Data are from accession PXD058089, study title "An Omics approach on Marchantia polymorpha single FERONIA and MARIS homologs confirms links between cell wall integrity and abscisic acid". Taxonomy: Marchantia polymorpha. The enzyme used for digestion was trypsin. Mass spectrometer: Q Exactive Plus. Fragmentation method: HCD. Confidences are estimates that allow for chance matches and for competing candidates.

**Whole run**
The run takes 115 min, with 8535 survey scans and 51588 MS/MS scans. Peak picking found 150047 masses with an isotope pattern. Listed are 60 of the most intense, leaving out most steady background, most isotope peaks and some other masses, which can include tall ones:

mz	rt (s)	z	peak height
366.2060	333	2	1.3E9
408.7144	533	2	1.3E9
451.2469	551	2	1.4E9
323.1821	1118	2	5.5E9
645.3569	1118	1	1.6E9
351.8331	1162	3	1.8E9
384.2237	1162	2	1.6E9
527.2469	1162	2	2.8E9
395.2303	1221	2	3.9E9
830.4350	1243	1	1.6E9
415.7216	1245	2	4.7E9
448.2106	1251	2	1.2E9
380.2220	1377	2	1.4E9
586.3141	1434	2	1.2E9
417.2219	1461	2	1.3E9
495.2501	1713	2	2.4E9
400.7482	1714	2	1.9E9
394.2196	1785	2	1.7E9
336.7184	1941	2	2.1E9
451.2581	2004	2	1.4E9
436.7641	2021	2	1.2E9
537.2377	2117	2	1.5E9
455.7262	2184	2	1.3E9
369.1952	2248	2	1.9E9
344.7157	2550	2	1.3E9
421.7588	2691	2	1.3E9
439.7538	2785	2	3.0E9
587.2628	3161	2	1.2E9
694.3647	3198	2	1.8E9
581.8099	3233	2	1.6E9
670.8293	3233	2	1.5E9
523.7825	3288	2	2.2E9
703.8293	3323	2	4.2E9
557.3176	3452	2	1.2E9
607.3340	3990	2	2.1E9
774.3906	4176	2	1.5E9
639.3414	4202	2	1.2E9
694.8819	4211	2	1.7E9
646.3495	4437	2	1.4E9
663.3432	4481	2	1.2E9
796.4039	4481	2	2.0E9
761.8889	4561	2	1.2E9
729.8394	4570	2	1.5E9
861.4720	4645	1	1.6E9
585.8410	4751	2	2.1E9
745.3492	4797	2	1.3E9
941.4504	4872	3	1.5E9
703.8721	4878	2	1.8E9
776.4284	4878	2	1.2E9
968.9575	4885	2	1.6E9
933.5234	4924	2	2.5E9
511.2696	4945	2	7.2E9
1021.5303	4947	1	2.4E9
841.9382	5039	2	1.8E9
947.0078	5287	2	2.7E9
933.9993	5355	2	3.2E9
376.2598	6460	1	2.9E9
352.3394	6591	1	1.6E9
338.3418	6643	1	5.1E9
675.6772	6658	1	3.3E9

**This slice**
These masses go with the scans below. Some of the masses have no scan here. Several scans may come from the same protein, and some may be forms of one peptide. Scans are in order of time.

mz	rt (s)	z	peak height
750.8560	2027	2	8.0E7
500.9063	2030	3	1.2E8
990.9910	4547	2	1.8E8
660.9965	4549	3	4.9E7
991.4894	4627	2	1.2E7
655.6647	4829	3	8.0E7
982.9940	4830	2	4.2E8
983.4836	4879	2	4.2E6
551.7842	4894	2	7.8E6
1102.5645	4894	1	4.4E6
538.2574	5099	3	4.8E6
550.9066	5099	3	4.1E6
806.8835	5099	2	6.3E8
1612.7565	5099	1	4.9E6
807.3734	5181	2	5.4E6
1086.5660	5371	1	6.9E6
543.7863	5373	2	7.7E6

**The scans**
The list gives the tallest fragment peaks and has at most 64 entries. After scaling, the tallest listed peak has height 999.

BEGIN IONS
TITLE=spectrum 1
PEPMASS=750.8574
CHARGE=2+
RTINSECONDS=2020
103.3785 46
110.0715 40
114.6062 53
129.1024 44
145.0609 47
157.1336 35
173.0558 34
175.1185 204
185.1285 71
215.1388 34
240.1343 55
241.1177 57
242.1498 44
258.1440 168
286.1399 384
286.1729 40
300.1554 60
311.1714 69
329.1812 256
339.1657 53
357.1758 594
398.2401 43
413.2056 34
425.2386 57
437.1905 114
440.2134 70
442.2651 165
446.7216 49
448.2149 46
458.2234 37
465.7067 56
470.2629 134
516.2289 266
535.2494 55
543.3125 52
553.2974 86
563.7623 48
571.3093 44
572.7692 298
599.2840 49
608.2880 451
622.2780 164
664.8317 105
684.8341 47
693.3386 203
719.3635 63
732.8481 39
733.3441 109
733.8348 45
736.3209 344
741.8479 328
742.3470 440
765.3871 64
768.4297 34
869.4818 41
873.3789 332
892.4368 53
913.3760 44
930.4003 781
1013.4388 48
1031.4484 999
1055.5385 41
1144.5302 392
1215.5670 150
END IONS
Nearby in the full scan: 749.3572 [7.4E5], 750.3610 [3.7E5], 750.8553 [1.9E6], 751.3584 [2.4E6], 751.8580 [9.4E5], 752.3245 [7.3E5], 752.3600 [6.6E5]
Peak identities:
110.0715,Imm-H
145.0609,a2
157.1336,int. LA-CO
173.0558,b2
175.1185,y1
185.1285,int. LA
215.1388,int. LT
242.1498,int. GLA
258.1440,a3
286.1399,b3
329.1812,a4
339.1657,b4-H2O
357.1758,b4
437.1905,y8(2+)
440.2134,b9(2+)
442.2651,a5
448.2149,y4
465.7067,y9(2+)
470.2629,b5
516.2289,y10(2+)
535.2494,y5
543.3125,a6
553.2974,b6-H2O
563.7623,y11-H2O(2+)
571.3093,b6
572.7692,y11(2+)
599.2840,b13(2+)
608.2880,y12(2+)
622.2780,y6
664.8317,y13(2+)
684.8341,y14-NH3(2+)
693.3386,y14(2+)
736.3209,y7
741.8479,p-H2O(2+)
742.3470,p-NH3(2+)
765.3871,b8
873.3789,y8
913.3760,y9-NH3
930.4003,y9
1013.4388,y10-H2O
1031.4484,y10
1144.5302,y11
1215.5670,y12
Top hit: N[Deamidated]GLALTGHNSSSGER
Probability correct: 0.99

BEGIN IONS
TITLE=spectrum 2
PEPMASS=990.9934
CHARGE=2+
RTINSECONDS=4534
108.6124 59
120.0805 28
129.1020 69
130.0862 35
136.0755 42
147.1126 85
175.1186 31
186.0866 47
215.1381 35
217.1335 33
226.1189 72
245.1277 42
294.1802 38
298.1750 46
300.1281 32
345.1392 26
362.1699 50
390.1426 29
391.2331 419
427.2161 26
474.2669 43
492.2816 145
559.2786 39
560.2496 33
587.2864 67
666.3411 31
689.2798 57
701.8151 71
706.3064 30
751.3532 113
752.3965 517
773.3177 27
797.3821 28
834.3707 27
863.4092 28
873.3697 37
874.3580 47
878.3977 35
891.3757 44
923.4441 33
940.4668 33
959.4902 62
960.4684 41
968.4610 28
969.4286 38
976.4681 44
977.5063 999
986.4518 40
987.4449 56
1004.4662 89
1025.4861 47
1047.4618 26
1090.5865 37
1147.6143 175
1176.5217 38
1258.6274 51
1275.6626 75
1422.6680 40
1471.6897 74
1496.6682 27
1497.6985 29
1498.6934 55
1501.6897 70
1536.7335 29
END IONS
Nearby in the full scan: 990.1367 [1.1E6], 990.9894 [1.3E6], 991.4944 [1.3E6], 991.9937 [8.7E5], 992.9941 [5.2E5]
Peak identities:
120.0805,Imm-F
129.1020,y1-H2O
130.0862,y1-NH3
136.0755,Imm-Y
147.1126,y1
186.0866,int. QG
215.1381,b2
217.1335,int. PF-CO
226.1189,int. PQ
245.1277,int. PF
294.1802,y2
298.1750,b3-H2O
345.1392,int. TEN
362.1699,int. PYT
390.1426,int. NM[Oxidation]Q
391.2331,y3
427.2161,b4-H2O
474.2669,y4-H2O
492.2816,y4
559.2786,b5
689.2798,b6-NH3
706.3064,b6
752.3965,y6
834.3707,b7
873.3697,b8-H2O
874.3580,b8-NH3
891.3757,b8
940.4668,b9-CH4SO
959.4902,y8-H2O
960.4684,y8-NH3
976.4681,a9
977.5063,y8
986.4518,b9-H2O
987.4449,b9-NH3
1004.4662,b9
1090.5865,y9
1147.6143,y10
1258.6274,y11-NH3
1275.6626,y11
1471.6897,b13-H2O
1536.7335,y13
Top hit: LTTENM[Oxidation]QGIPQPYTPFK
Probability correct: 0.99

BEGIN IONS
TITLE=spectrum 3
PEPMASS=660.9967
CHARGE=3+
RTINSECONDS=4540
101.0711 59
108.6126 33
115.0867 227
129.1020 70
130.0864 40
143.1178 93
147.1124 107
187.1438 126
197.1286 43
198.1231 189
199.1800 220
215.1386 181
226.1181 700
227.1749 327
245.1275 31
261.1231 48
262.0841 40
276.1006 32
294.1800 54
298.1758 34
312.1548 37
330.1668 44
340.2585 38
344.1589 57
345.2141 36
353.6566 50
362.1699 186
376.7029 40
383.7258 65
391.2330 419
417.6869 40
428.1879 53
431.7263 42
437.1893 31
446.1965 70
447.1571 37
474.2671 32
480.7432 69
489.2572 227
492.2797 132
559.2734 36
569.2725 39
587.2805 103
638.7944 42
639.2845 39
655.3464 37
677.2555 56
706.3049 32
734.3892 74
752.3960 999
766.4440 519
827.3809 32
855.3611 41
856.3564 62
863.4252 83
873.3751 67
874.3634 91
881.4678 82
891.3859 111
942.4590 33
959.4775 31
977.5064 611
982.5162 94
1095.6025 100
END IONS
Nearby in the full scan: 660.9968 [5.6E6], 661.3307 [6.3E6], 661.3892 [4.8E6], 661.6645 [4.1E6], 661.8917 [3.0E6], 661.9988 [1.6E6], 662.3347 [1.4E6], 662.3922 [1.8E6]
The same neutral mass as scan 2, in a different charge state and at about the same time. Shared peaks include scan 2's b6, b8, y1, y2, y3, y4, y6 and y8.
Peak identities:
101.0711,Imm-Q
129.1020,y1-H2O
130.0864,y1-NH3
147.1124,y1
187.1438,a2
197.1286,b2-H2O
198.1231,int. PQ-CO
215.1386,b2
226.1181,int. PQ
245.1275,int. PF
261.1231,int. PY
262.0841,int. NM[Oxidation]
276.1006,int. M[Oxidation]Q
294.1800,y2
298.1758,b3-H2O
344.1589,int. PYT-H2O
362.1699,int. PYT
376.7029,y6(2+)
391.2330,y3
431.7263,y7-H2O(2+)
474.2671,y4-H2O
480.7432,y8-NH3(2+)
489.2572,y8(2+)
492.2797,y4
559.2734,b5
587.2805,int. PQPYT
655.3464,y5
706.3049,b6
734.3892,y6-H2O
752.3960,y6
863.4252,y7-NH3
873.3751,b8-H2O
874.3634,b8-NH3
891.3859,b8
977.5064,y8
Top hit: LTTENM[Oxidation]QGIPQPYTPFK
Probability correct: 0.99
Looks chimeric with: ILLTDPPLNPTK/2 at m/z 661.39, with b2 227.1749, b3 340.2585, y3 345.2141, y7 766.4440, y8 881.4678, y9 982.5162, y10 1095.6025

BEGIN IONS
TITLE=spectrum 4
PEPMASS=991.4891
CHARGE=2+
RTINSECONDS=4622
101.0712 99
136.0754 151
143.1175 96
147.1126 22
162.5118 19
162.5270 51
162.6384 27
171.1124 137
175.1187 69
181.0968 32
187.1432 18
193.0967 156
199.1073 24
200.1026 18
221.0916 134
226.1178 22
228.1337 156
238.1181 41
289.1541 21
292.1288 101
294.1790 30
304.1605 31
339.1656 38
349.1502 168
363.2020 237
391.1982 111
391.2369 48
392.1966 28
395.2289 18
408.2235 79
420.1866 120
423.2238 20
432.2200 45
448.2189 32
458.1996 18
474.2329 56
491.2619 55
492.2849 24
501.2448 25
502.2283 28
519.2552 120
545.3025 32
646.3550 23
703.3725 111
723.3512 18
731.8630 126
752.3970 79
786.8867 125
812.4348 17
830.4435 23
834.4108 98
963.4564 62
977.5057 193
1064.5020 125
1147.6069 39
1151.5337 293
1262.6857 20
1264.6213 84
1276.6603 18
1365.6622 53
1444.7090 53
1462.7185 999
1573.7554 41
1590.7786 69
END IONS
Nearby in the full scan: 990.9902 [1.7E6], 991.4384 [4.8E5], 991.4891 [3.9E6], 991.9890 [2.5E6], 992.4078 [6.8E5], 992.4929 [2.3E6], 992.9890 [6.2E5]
Peak identities:
101.0712,Imm-Q
136.0754,Imm-Y
147.1126,y1
187.1432,a2
294.1790,y2
391.2369,y3
492.2849,y4
752.3970,y6
977.5057,y8
1147.6069,y10
1590.7786,b14
Top hit: LTTENM[Oxidation]QGIPQPYTPFK at M+1
Probability correct: 0.55
Could also be: LTTENM[Oxidation]Q[Deamidated]GIPQPYTPFK [0.20]; another sequence or form [0.25]
Either deamidation, or the instrument picked a heavier isotope.

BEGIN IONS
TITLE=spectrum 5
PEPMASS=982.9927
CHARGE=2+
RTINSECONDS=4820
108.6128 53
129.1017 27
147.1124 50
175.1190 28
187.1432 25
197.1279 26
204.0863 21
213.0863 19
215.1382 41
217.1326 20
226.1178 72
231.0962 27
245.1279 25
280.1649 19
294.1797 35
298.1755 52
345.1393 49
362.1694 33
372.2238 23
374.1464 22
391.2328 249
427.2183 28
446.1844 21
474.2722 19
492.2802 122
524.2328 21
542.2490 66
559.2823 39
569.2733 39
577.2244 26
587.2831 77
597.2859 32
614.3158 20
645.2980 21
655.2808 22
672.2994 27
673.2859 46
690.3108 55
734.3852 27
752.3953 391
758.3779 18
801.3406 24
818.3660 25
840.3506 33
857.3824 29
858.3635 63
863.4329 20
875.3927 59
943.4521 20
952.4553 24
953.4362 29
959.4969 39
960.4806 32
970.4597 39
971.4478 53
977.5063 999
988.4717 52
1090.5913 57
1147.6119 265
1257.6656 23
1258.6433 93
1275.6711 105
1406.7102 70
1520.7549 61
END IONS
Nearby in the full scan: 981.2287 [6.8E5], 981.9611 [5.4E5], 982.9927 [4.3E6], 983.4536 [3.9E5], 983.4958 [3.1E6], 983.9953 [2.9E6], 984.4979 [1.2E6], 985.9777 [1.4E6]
Against scan 3, the neutral mass is about 16.00 Da lighter. Recurring here: scan 3's b2, y1, y2, y3, y4, y6 and y8. Moved by the same mass: scan 3's b6 to 690.3108, b8 to 875.3927.
Peak identities:
129.1017,y1-H2O
147.1124,y1
187.1432,a2
197.1279,b2-H2O
213.0863,int. TE-H2O
215.1382,b2
217.1326,int. PF-CO
226.1178,int. PQ
231.0962,int. TE
245.1279,int. PF
294.1797,y2
298.1755,b3-H2O
345.1393,int. TEN
362.1694,int. PYT
374.1464,int. NMQ
391.2328,y3
427.2183,b4-H2O
446.1844,int. TTEN
474.2722,y4-H2O
492.2802,y4
542.2490,b5-NH3
587.2831,int. PQPYT
672.2994,b6-H2O
673.2859,b6-NH3
690.3108,b6
734.3852,y6-H2O
752.3953,y6
801.3406,b7-NH3
818.3660,b7
857.3824,b8-H2O
858.3635,b8-NH3
863.4329,y7-NH3
875.3927,b8
959.4969,y8-H2O
960.4806,y8-NH3
970.4597,b9-H2O
971.4478,b9-NH3
977.5063,y8
988.4717,b9
1090.5913,y9
1147.6119,y10
1257.6656,y11-H2O
1258.6433,y11-NH3
1275.6711,y11
1406.7102,y12
1520.7549,y13
Top hit: LTTENMQGIPQPYTPFK
Probability correct: 0.99

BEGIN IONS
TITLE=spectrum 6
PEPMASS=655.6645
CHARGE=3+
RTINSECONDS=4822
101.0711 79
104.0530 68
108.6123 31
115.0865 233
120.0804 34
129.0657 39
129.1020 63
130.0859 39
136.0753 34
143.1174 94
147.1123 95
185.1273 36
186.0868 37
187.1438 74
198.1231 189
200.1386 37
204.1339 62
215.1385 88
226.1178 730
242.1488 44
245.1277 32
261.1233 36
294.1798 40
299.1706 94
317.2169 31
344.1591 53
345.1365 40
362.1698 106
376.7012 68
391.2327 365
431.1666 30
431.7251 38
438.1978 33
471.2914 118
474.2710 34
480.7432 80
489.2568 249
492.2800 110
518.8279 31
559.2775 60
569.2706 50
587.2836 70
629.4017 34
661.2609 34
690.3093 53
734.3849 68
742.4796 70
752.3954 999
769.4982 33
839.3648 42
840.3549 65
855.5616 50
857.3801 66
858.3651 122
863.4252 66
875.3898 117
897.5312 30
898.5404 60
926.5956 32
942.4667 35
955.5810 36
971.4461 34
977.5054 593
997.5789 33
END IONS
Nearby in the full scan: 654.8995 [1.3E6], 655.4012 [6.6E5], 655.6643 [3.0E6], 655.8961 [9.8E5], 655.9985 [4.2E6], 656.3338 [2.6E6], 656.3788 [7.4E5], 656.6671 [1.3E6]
Same neutral mass as scan 5, in a different charge state and at about the same time. Recurring here: scan 5's b6, b8, y1, y2, y3, y4, y6 and y8.
Peak identities:
101.0711,Imm-Q
104.0530,Imm-M
120.0804,Imm-F
129.1020,y1-H2O
130.0859,y1-NH3
136.0753,Imm-Y
147.1123,y1
186.0868,int. QG
187.1438,a2
198.1231,int. PQ-CO
215.1385,b2
226.1178,int. PQ
245.1277,int. PF
261.1233,int. PY
294.1798,y2
299.1706,int. QGI
344.1591,int. PYT-H2O
345.1365,int. TEN
362.1698,int. PYT
376.7012,y6(2+)
391.2327,y3
431.1666,int. NMQG
431.7251,y7-H2O(2+)
474.2710,y4-H2O
480.7432,y8-NH3(2+)
489.2568,y8(2+)
492.2800,y4
587.2836,int. PQPYT
690.3093,b6
734.3849,y6-H2O
752.3954,y6
857.3801,b8-H2O
858.3651,b8-NH3
863.4252,y7-NH3
875.3898,b8
971.4461,b9-NH3
977.5054,y8
Top hit: LTTENMQGIPQPYTPFK
Probability correct: 0.99

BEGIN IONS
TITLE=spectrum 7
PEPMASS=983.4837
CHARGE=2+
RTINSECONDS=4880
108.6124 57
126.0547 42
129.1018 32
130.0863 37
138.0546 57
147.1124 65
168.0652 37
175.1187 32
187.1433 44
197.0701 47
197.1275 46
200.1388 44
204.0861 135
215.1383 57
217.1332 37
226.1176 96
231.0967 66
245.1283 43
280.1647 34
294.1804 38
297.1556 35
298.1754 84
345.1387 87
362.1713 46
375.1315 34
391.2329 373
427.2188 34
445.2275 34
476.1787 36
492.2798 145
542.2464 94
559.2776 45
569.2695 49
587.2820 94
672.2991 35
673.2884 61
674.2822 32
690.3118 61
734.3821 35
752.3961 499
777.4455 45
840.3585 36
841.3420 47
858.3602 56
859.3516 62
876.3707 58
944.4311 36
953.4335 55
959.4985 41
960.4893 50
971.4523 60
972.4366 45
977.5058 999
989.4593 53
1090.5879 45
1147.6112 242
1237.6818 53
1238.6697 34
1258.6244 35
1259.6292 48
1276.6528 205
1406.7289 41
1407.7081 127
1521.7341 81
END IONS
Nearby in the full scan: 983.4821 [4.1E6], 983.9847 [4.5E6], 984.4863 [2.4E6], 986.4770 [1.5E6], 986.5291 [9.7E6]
Compared with scan 6, the neutral mass is about 0.98 Da heavier. Recurring here: that scan's b2, b6, y1, y2, y3, y4, y6 and y8. Shifted by that mass: that scan's b8 to 876.3707.
Peak identities:
129.1018,y1-H2O
130.0863,y1-NH3
147.1124,y1
187.1433,a2
197.1275,b2-H2O
215.1383,b2
217.1332,int. PF-CO
226.1176,int. PQ
231.0967,int. TE
245.1283,int. PF
294.1804,y2
298.1754,b3-H2O
345.1387,int. TEN
362.1713,int. PYT
375.1315,int. ENM
391.2329,y3
427.2188,b4-H2O
445.2275,b4
476.1787,int. TENM
492.2798,y4
542.2464,b5-NH3
587.2820,int. PQPYT
672.2991,b6-H2O
673.2884,b6-NH3
690.3118,b6
734.3821,y6-H2O
752.3961,y6
858.3602,b8-H2O
859.3516,b8-NH3
876.3707,b8
959.4985,y8-H2O
971.4523,b9-H2O
972.4366,b9-NH3
977.5058,y8
989.4593,b9
1090.5879,y9
1147.6112,y10
1259.6292,y11-NH3
1276.6528,y11
1521.7341,y13
Top hit: LTTENMQ[Deamidated]GIPQPYTPFK
Probability correct: 0.99

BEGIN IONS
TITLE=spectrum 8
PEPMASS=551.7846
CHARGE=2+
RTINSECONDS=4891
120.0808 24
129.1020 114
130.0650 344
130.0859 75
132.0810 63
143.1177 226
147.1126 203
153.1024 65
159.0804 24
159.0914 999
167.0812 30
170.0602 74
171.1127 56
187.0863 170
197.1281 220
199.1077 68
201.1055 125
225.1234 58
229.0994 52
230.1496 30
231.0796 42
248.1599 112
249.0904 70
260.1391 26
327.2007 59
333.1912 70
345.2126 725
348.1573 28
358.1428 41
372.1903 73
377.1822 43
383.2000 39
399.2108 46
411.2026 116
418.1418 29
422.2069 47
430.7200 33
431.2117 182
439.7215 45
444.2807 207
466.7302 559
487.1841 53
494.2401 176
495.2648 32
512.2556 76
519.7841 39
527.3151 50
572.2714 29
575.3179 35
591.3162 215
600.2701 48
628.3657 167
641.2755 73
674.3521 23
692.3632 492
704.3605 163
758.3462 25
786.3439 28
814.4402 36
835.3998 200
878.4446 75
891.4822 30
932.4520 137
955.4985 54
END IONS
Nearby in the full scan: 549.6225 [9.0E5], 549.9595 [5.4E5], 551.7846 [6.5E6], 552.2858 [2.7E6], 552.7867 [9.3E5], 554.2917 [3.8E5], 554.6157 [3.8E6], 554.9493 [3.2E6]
Peak identities:
129.1020,y1-H2O
130.0859,y1-NH3
147.1126,y1
159.0914,Imm-W
171.1127,int. PT-CO
197.1281,a2
199.1077,int. PT
225.1234,b2
230.1496,y2-H2O
231.0796,int. TM[Oxidation]-H2O
248.1599,y2
249.0904,int. TM[Oxidation]
327.2007,y3-H2O
345.2126,y3
348.1573,int. TM[Oxidation]V
411.2026,b3
430.7200,y7-H2O(2+)
431.2117,y7-NH3(2+)
439.7215,y7(2+)
444.2807,y4
494.2401,b4-H2O
519.7841,p-CH4SO(2+)
527.3151,y5-CH4SO
591.3162,y5
628.3657,y6-CH4SO
641.2755,b5-H2O
674.3521,y6-H2O
692.3632,y6
758.3462,b6
814.4402,y7-CH4SO
878.4446,y7
Top hit: [Gln->pyro-Glu]-QLWTM[Oxidation]VPTK
Probability correct: 0.99

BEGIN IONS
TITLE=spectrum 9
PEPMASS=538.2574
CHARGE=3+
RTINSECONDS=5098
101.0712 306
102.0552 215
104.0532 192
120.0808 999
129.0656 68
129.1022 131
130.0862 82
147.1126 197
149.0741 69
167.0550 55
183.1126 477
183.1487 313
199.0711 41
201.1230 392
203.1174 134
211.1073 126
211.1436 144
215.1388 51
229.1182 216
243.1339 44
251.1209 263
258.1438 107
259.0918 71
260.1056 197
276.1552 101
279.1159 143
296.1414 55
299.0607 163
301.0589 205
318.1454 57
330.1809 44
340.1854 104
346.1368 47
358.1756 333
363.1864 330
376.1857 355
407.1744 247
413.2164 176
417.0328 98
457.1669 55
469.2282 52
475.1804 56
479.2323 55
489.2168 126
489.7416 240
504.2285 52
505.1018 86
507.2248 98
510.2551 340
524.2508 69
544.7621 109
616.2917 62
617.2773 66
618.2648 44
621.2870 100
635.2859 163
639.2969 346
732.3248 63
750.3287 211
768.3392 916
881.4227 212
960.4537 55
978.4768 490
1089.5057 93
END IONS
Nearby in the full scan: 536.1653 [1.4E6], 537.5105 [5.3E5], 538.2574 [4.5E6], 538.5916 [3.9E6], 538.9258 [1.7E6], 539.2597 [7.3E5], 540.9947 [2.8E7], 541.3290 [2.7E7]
Peak identities:
101.0712,Imm-Q
102.0552,a1
104.0532,Imm-M
120.0808,Imm-F
129.1022,y1-H2O
130.0862,y1-NH3
147.1126,y1
183.1487,int. PL-CO
201.1230,a2
211.1073,b2-H2O
211.1436,int. PL
215.1388,int. LE-CO
229.1182,b2
243.1339,int. LE
251.1209,int. FM-CO
258.1438,y2-H2O
259.0918,int. EE
260.1056,int. MQ
276.1552,y2
279.1159,int. FM
340.1854,int. PLE
358.1756,b3-H2O
363.1864,y3
376.1857,b3
407.1744,int. FMQ
469.2282,int. PLEE
479.2323,a4
489.2168,b4-H2O
489.7416,y8(2+)
504.2285,int. FMQP
507.2248,b4
510.2551,y4
544.7621,y9-H2O(2+)
617.2773,b5-H2O
621.2870,y5-H2O
635.2859,b5
639.2969,y5
750.3287,y6-H2O
768.3392,y6
881.4227,y7
978.4768,y8
1089.5057,y9-NH3
Top hit: EVFMQPLEEFSEK
Probability correct: 0.99

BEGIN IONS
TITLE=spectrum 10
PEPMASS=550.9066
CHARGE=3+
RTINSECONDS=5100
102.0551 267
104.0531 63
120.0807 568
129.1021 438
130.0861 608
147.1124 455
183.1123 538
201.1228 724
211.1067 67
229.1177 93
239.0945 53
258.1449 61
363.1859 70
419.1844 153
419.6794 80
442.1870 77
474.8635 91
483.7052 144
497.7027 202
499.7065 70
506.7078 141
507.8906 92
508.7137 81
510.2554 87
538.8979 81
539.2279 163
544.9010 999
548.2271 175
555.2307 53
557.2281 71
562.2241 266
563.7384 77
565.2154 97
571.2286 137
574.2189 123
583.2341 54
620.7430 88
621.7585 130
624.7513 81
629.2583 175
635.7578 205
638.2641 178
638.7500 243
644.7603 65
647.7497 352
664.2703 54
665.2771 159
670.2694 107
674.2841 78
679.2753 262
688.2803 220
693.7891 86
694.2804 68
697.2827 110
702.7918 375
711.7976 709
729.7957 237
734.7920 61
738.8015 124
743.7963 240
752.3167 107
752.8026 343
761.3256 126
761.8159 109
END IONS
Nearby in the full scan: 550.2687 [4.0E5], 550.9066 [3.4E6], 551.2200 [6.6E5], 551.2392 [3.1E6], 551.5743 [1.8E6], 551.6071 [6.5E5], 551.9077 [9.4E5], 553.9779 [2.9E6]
Against scan 9, the neutral mass is about 37.95 Da heavier. The peaks in common include scan 9's b2, y1, y3 and y4. Shifted by that mass, divided by the ion's charge: scan 9's y8(2+) to 508.7137.
Peak identities:
102.0551,a1
104.0531,Imm-M
120.0807,Imm-F
129.1021,y1-H2O
130.0861,y1-NH3
147.1124,y1
201.1228,a2
211.1067,b2-H2O
229.1177,b2
258.1449,y2-H2O
363.1859,y3
499.7065,y8-H2O(2+)
507.8906,y12(3+)
508.7137,y8(2+)
510.2554,y4
544.9010,p-H2O(3+)
563.7384,y9-H2O(2+)
629.2583,y10-H2O(2+)
638.2641,y10(2+)
702.7918,y11-H2O(2+)
711.7976,y11(2+)
761.3256,y12(2+)
Top hit: EVFMQPLEEFSEK with a calcium ion in place of two protons (+37.947 Da) (unlocalised)
Probability correct: 0.90

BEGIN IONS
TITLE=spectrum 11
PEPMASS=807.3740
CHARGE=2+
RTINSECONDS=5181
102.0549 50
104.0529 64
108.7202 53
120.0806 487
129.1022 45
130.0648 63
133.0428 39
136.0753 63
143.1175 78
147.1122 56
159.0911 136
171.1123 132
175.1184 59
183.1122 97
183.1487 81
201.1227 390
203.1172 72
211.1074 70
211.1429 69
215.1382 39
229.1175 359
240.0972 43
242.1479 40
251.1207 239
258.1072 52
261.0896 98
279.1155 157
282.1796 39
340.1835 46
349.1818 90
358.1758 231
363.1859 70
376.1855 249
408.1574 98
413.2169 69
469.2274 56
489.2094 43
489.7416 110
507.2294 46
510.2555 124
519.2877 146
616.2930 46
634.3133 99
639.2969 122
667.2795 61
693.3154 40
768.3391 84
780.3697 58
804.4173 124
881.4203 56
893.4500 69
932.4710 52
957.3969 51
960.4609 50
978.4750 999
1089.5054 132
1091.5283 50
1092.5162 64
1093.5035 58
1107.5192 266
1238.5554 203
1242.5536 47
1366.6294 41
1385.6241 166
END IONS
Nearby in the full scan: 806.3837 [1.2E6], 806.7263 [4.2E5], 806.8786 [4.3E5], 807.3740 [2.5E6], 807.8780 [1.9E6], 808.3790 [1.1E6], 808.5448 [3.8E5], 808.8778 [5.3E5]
Compared with scan 9, the neutral mass is about 0.98 Da heavier. The peaks in common include scan 9's y1, y3, y4, y5, y6, y7, y8 and y8(2+).
Peak identities:
102.0549,a1
104.0529,Imm-M
120.0806,Imm-F
129.1022,y1-H2O
147.1122,y1
183.1487,int. PL-CO
201.1227,a2
211.1074,b2-H2O
211.1429,int. PL
229.1175,b2
251.1207,int. FM-CO
261.0896,int. MQ[Deamidated]
279.1155,int. FM
340.1835,int. Q[Deamidated]PL
358.1758,b3-H2O
363.1859,y3
376.1855,b3
408.1574,int. FMQ[Deamidated]
469.2274,int. Q[Deamidated]PLE
489.7416,y8(2+)
507.2294,b4
510.2555,y4
616.2930,int. PLEEF
639.2969,y5
693.3154,y11(2+)
768.3391,y6
881.4203,y7
960.4609,y8-H2O
978.4750,y8
1089.5054,y9-H2O
1107.5192,y9
1238.5554,y10
1385.6241,y11
Top hit: EVFMQ[Deamidated]PLEEFSEK
Probability correct: 0.99

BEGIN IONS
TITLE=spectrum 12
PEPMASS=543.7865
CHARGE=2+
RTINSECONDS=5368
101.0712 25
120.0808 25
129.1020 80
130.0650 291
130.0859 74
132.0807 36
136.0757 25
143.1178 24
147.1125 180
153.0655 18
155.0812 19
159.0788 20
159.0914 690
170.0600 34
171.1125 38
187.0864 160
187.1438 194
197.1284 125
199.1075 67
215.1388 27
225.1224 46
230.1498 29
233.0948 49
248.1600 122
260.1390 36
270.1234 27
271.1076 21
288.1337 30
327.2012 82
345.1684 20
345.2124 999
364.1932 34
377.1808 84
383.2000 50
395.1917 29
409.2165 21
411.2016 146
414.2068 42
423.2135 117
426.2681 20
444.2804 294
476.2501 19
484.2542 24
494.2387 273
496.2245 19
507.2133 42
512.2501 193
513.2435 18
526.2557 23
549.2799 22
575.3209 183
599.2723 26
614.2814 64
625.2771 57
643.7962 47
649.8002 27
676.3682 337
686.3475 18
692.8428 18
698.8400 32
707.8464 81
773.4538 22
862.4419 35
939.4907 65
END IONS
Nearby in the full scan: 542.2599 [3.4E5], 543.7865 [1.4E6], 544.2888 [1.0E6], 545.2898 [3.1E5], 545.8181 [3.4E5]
Compared with scan 8, this peptide measures about 16.00 Da lighter. The peaks in common include scan 8's b2, b3, y1, y2, y3 and y4. Moved by the same mass: that scan's y5 to 575.3209, y6 to 676.3682, y7 to 862.4419.
Peak identities:
101.0712,Imm-Q
129.1020,y1-H2O
130.0859,y1-NH3
147.1125,y1
159.0914,Imm-W
171.1125,int. PT-CO
197.1284,a2
199.1075,int. PT
225.1224,b2
230.1498,y2-H2O
233.0948,int. TM
248.1600,y2
260.1390,int. WT-CO
270.1234,int. WT-H2O
288.1337,int. WT
327.2012,y3-H2O
345.2124,y3
411.2016,b3
423.2135,y7-NH3(2+)
426.2681,y4-H2O
444.2804,y4
484.2542,a4
494.2387,b4-H2O
512.2501,b4
575.3209,y5
625.2771,b5-H2O
676.3682,y6
862.4419,y7
Top hit: [Gln->pyro-Glu]-QLWTMVPTK
Probability correct: 0.99

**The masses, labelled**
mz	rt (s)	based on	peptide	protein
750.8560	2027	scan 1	N[Deamidated]GLALTGHNSSSGER	Ricin B lectin domain-containing protein (A0A176VUP4)
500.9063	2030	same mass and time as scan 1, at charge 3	N[Deamidated]GLALTGHNSSSGER	Ricin B lectin domain-containing protein (A0A176VUP4)
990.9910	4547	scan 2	LTTENM[Oxidation]QGIPQPYTPFK	Ricin B lectin domain-containing protein (A0A176VUP4)
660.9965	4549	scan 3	LTTENM[Oxidation]QGIPQPYTPFK	Ricin B lectin domain-containing protein (A0A176VUP4)
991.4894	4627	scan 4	LTTENM[Oxidation]QGIPQPYTPFK at M+1 (uncertain)	Ricin B lectin domain-containing protein (A0A176VUP4), if the peptide is right
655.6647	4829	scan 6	LTTENMQGIPQPYTPFK	Ricin B lectin domain-containing protein (A0A176VUP4)
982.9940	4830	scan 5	LTTENMQGIPQPYTPFK	Ricin B lectin domain-containing protein (A0A176VUP4)
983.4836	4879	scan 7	LTTENMQ[Deamidated]GIPQPYTPFK	Ricin B lectin domain-containing protein (A0A176VUP4)
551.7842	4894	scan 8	[Gln->pyro-Glu]-QLWTM[Oxidation]VPTK	Ricin B lectin domain-containing protein (A0A176VUP4)
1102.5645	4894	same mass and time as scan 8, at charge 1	[Gln->pyro-Glu]-QLWTM[Oxidation]VPTK	Ricin B lectin domain-containing protein (A0A176VUP4)
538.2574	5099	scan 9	EVFMQPLEEFSEK	Ricin B lectin domain-containing protein (A0A176VUP4)
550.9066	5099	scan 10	EVFMQPLEEFSEK, carrying a calcium ion in place of two protons (+37.947 Da) at an undetermined site	Ricin B lectin domain-containing protein (A0A176VUP4)
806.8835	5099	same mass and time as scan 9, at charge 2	EVFMQPLEEFSEK	Ricin B lectin domain-containing protein (A0A176VUP4)
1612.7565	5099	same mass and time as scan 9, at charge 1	EVFMQPLEEFSEK	Ricin B lectin domain-containing protein (A0A176VUP4)
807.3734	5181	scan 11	EVFMQ[Deamidated]PLEEFSEK	Ricin B lectin domain-containing protein (A0A176VUP4)
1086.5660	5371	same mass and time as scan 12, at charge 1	[Gln->pyro-Glu]-QLWTMVPTK	Ricin B lectin domain-containing protein (A0A176VUP4)
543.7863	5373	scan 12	[Gln->pyro-Glu]-QLWTMVPTK	Ricin B lectin domain-containing protein (A0A176VUP4)

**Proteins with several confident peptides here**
- Scans 1, 2, 3, 5, 6, 7, 8, 9, 10, 11 and 12: 4 peptides of Ricin B lectin domain-containing protein (AXG93_4079s1000, A0A176VUP4). These scans cover residues 77-93 and 146-182 of its 393 residues. Scan 4 may belong here too.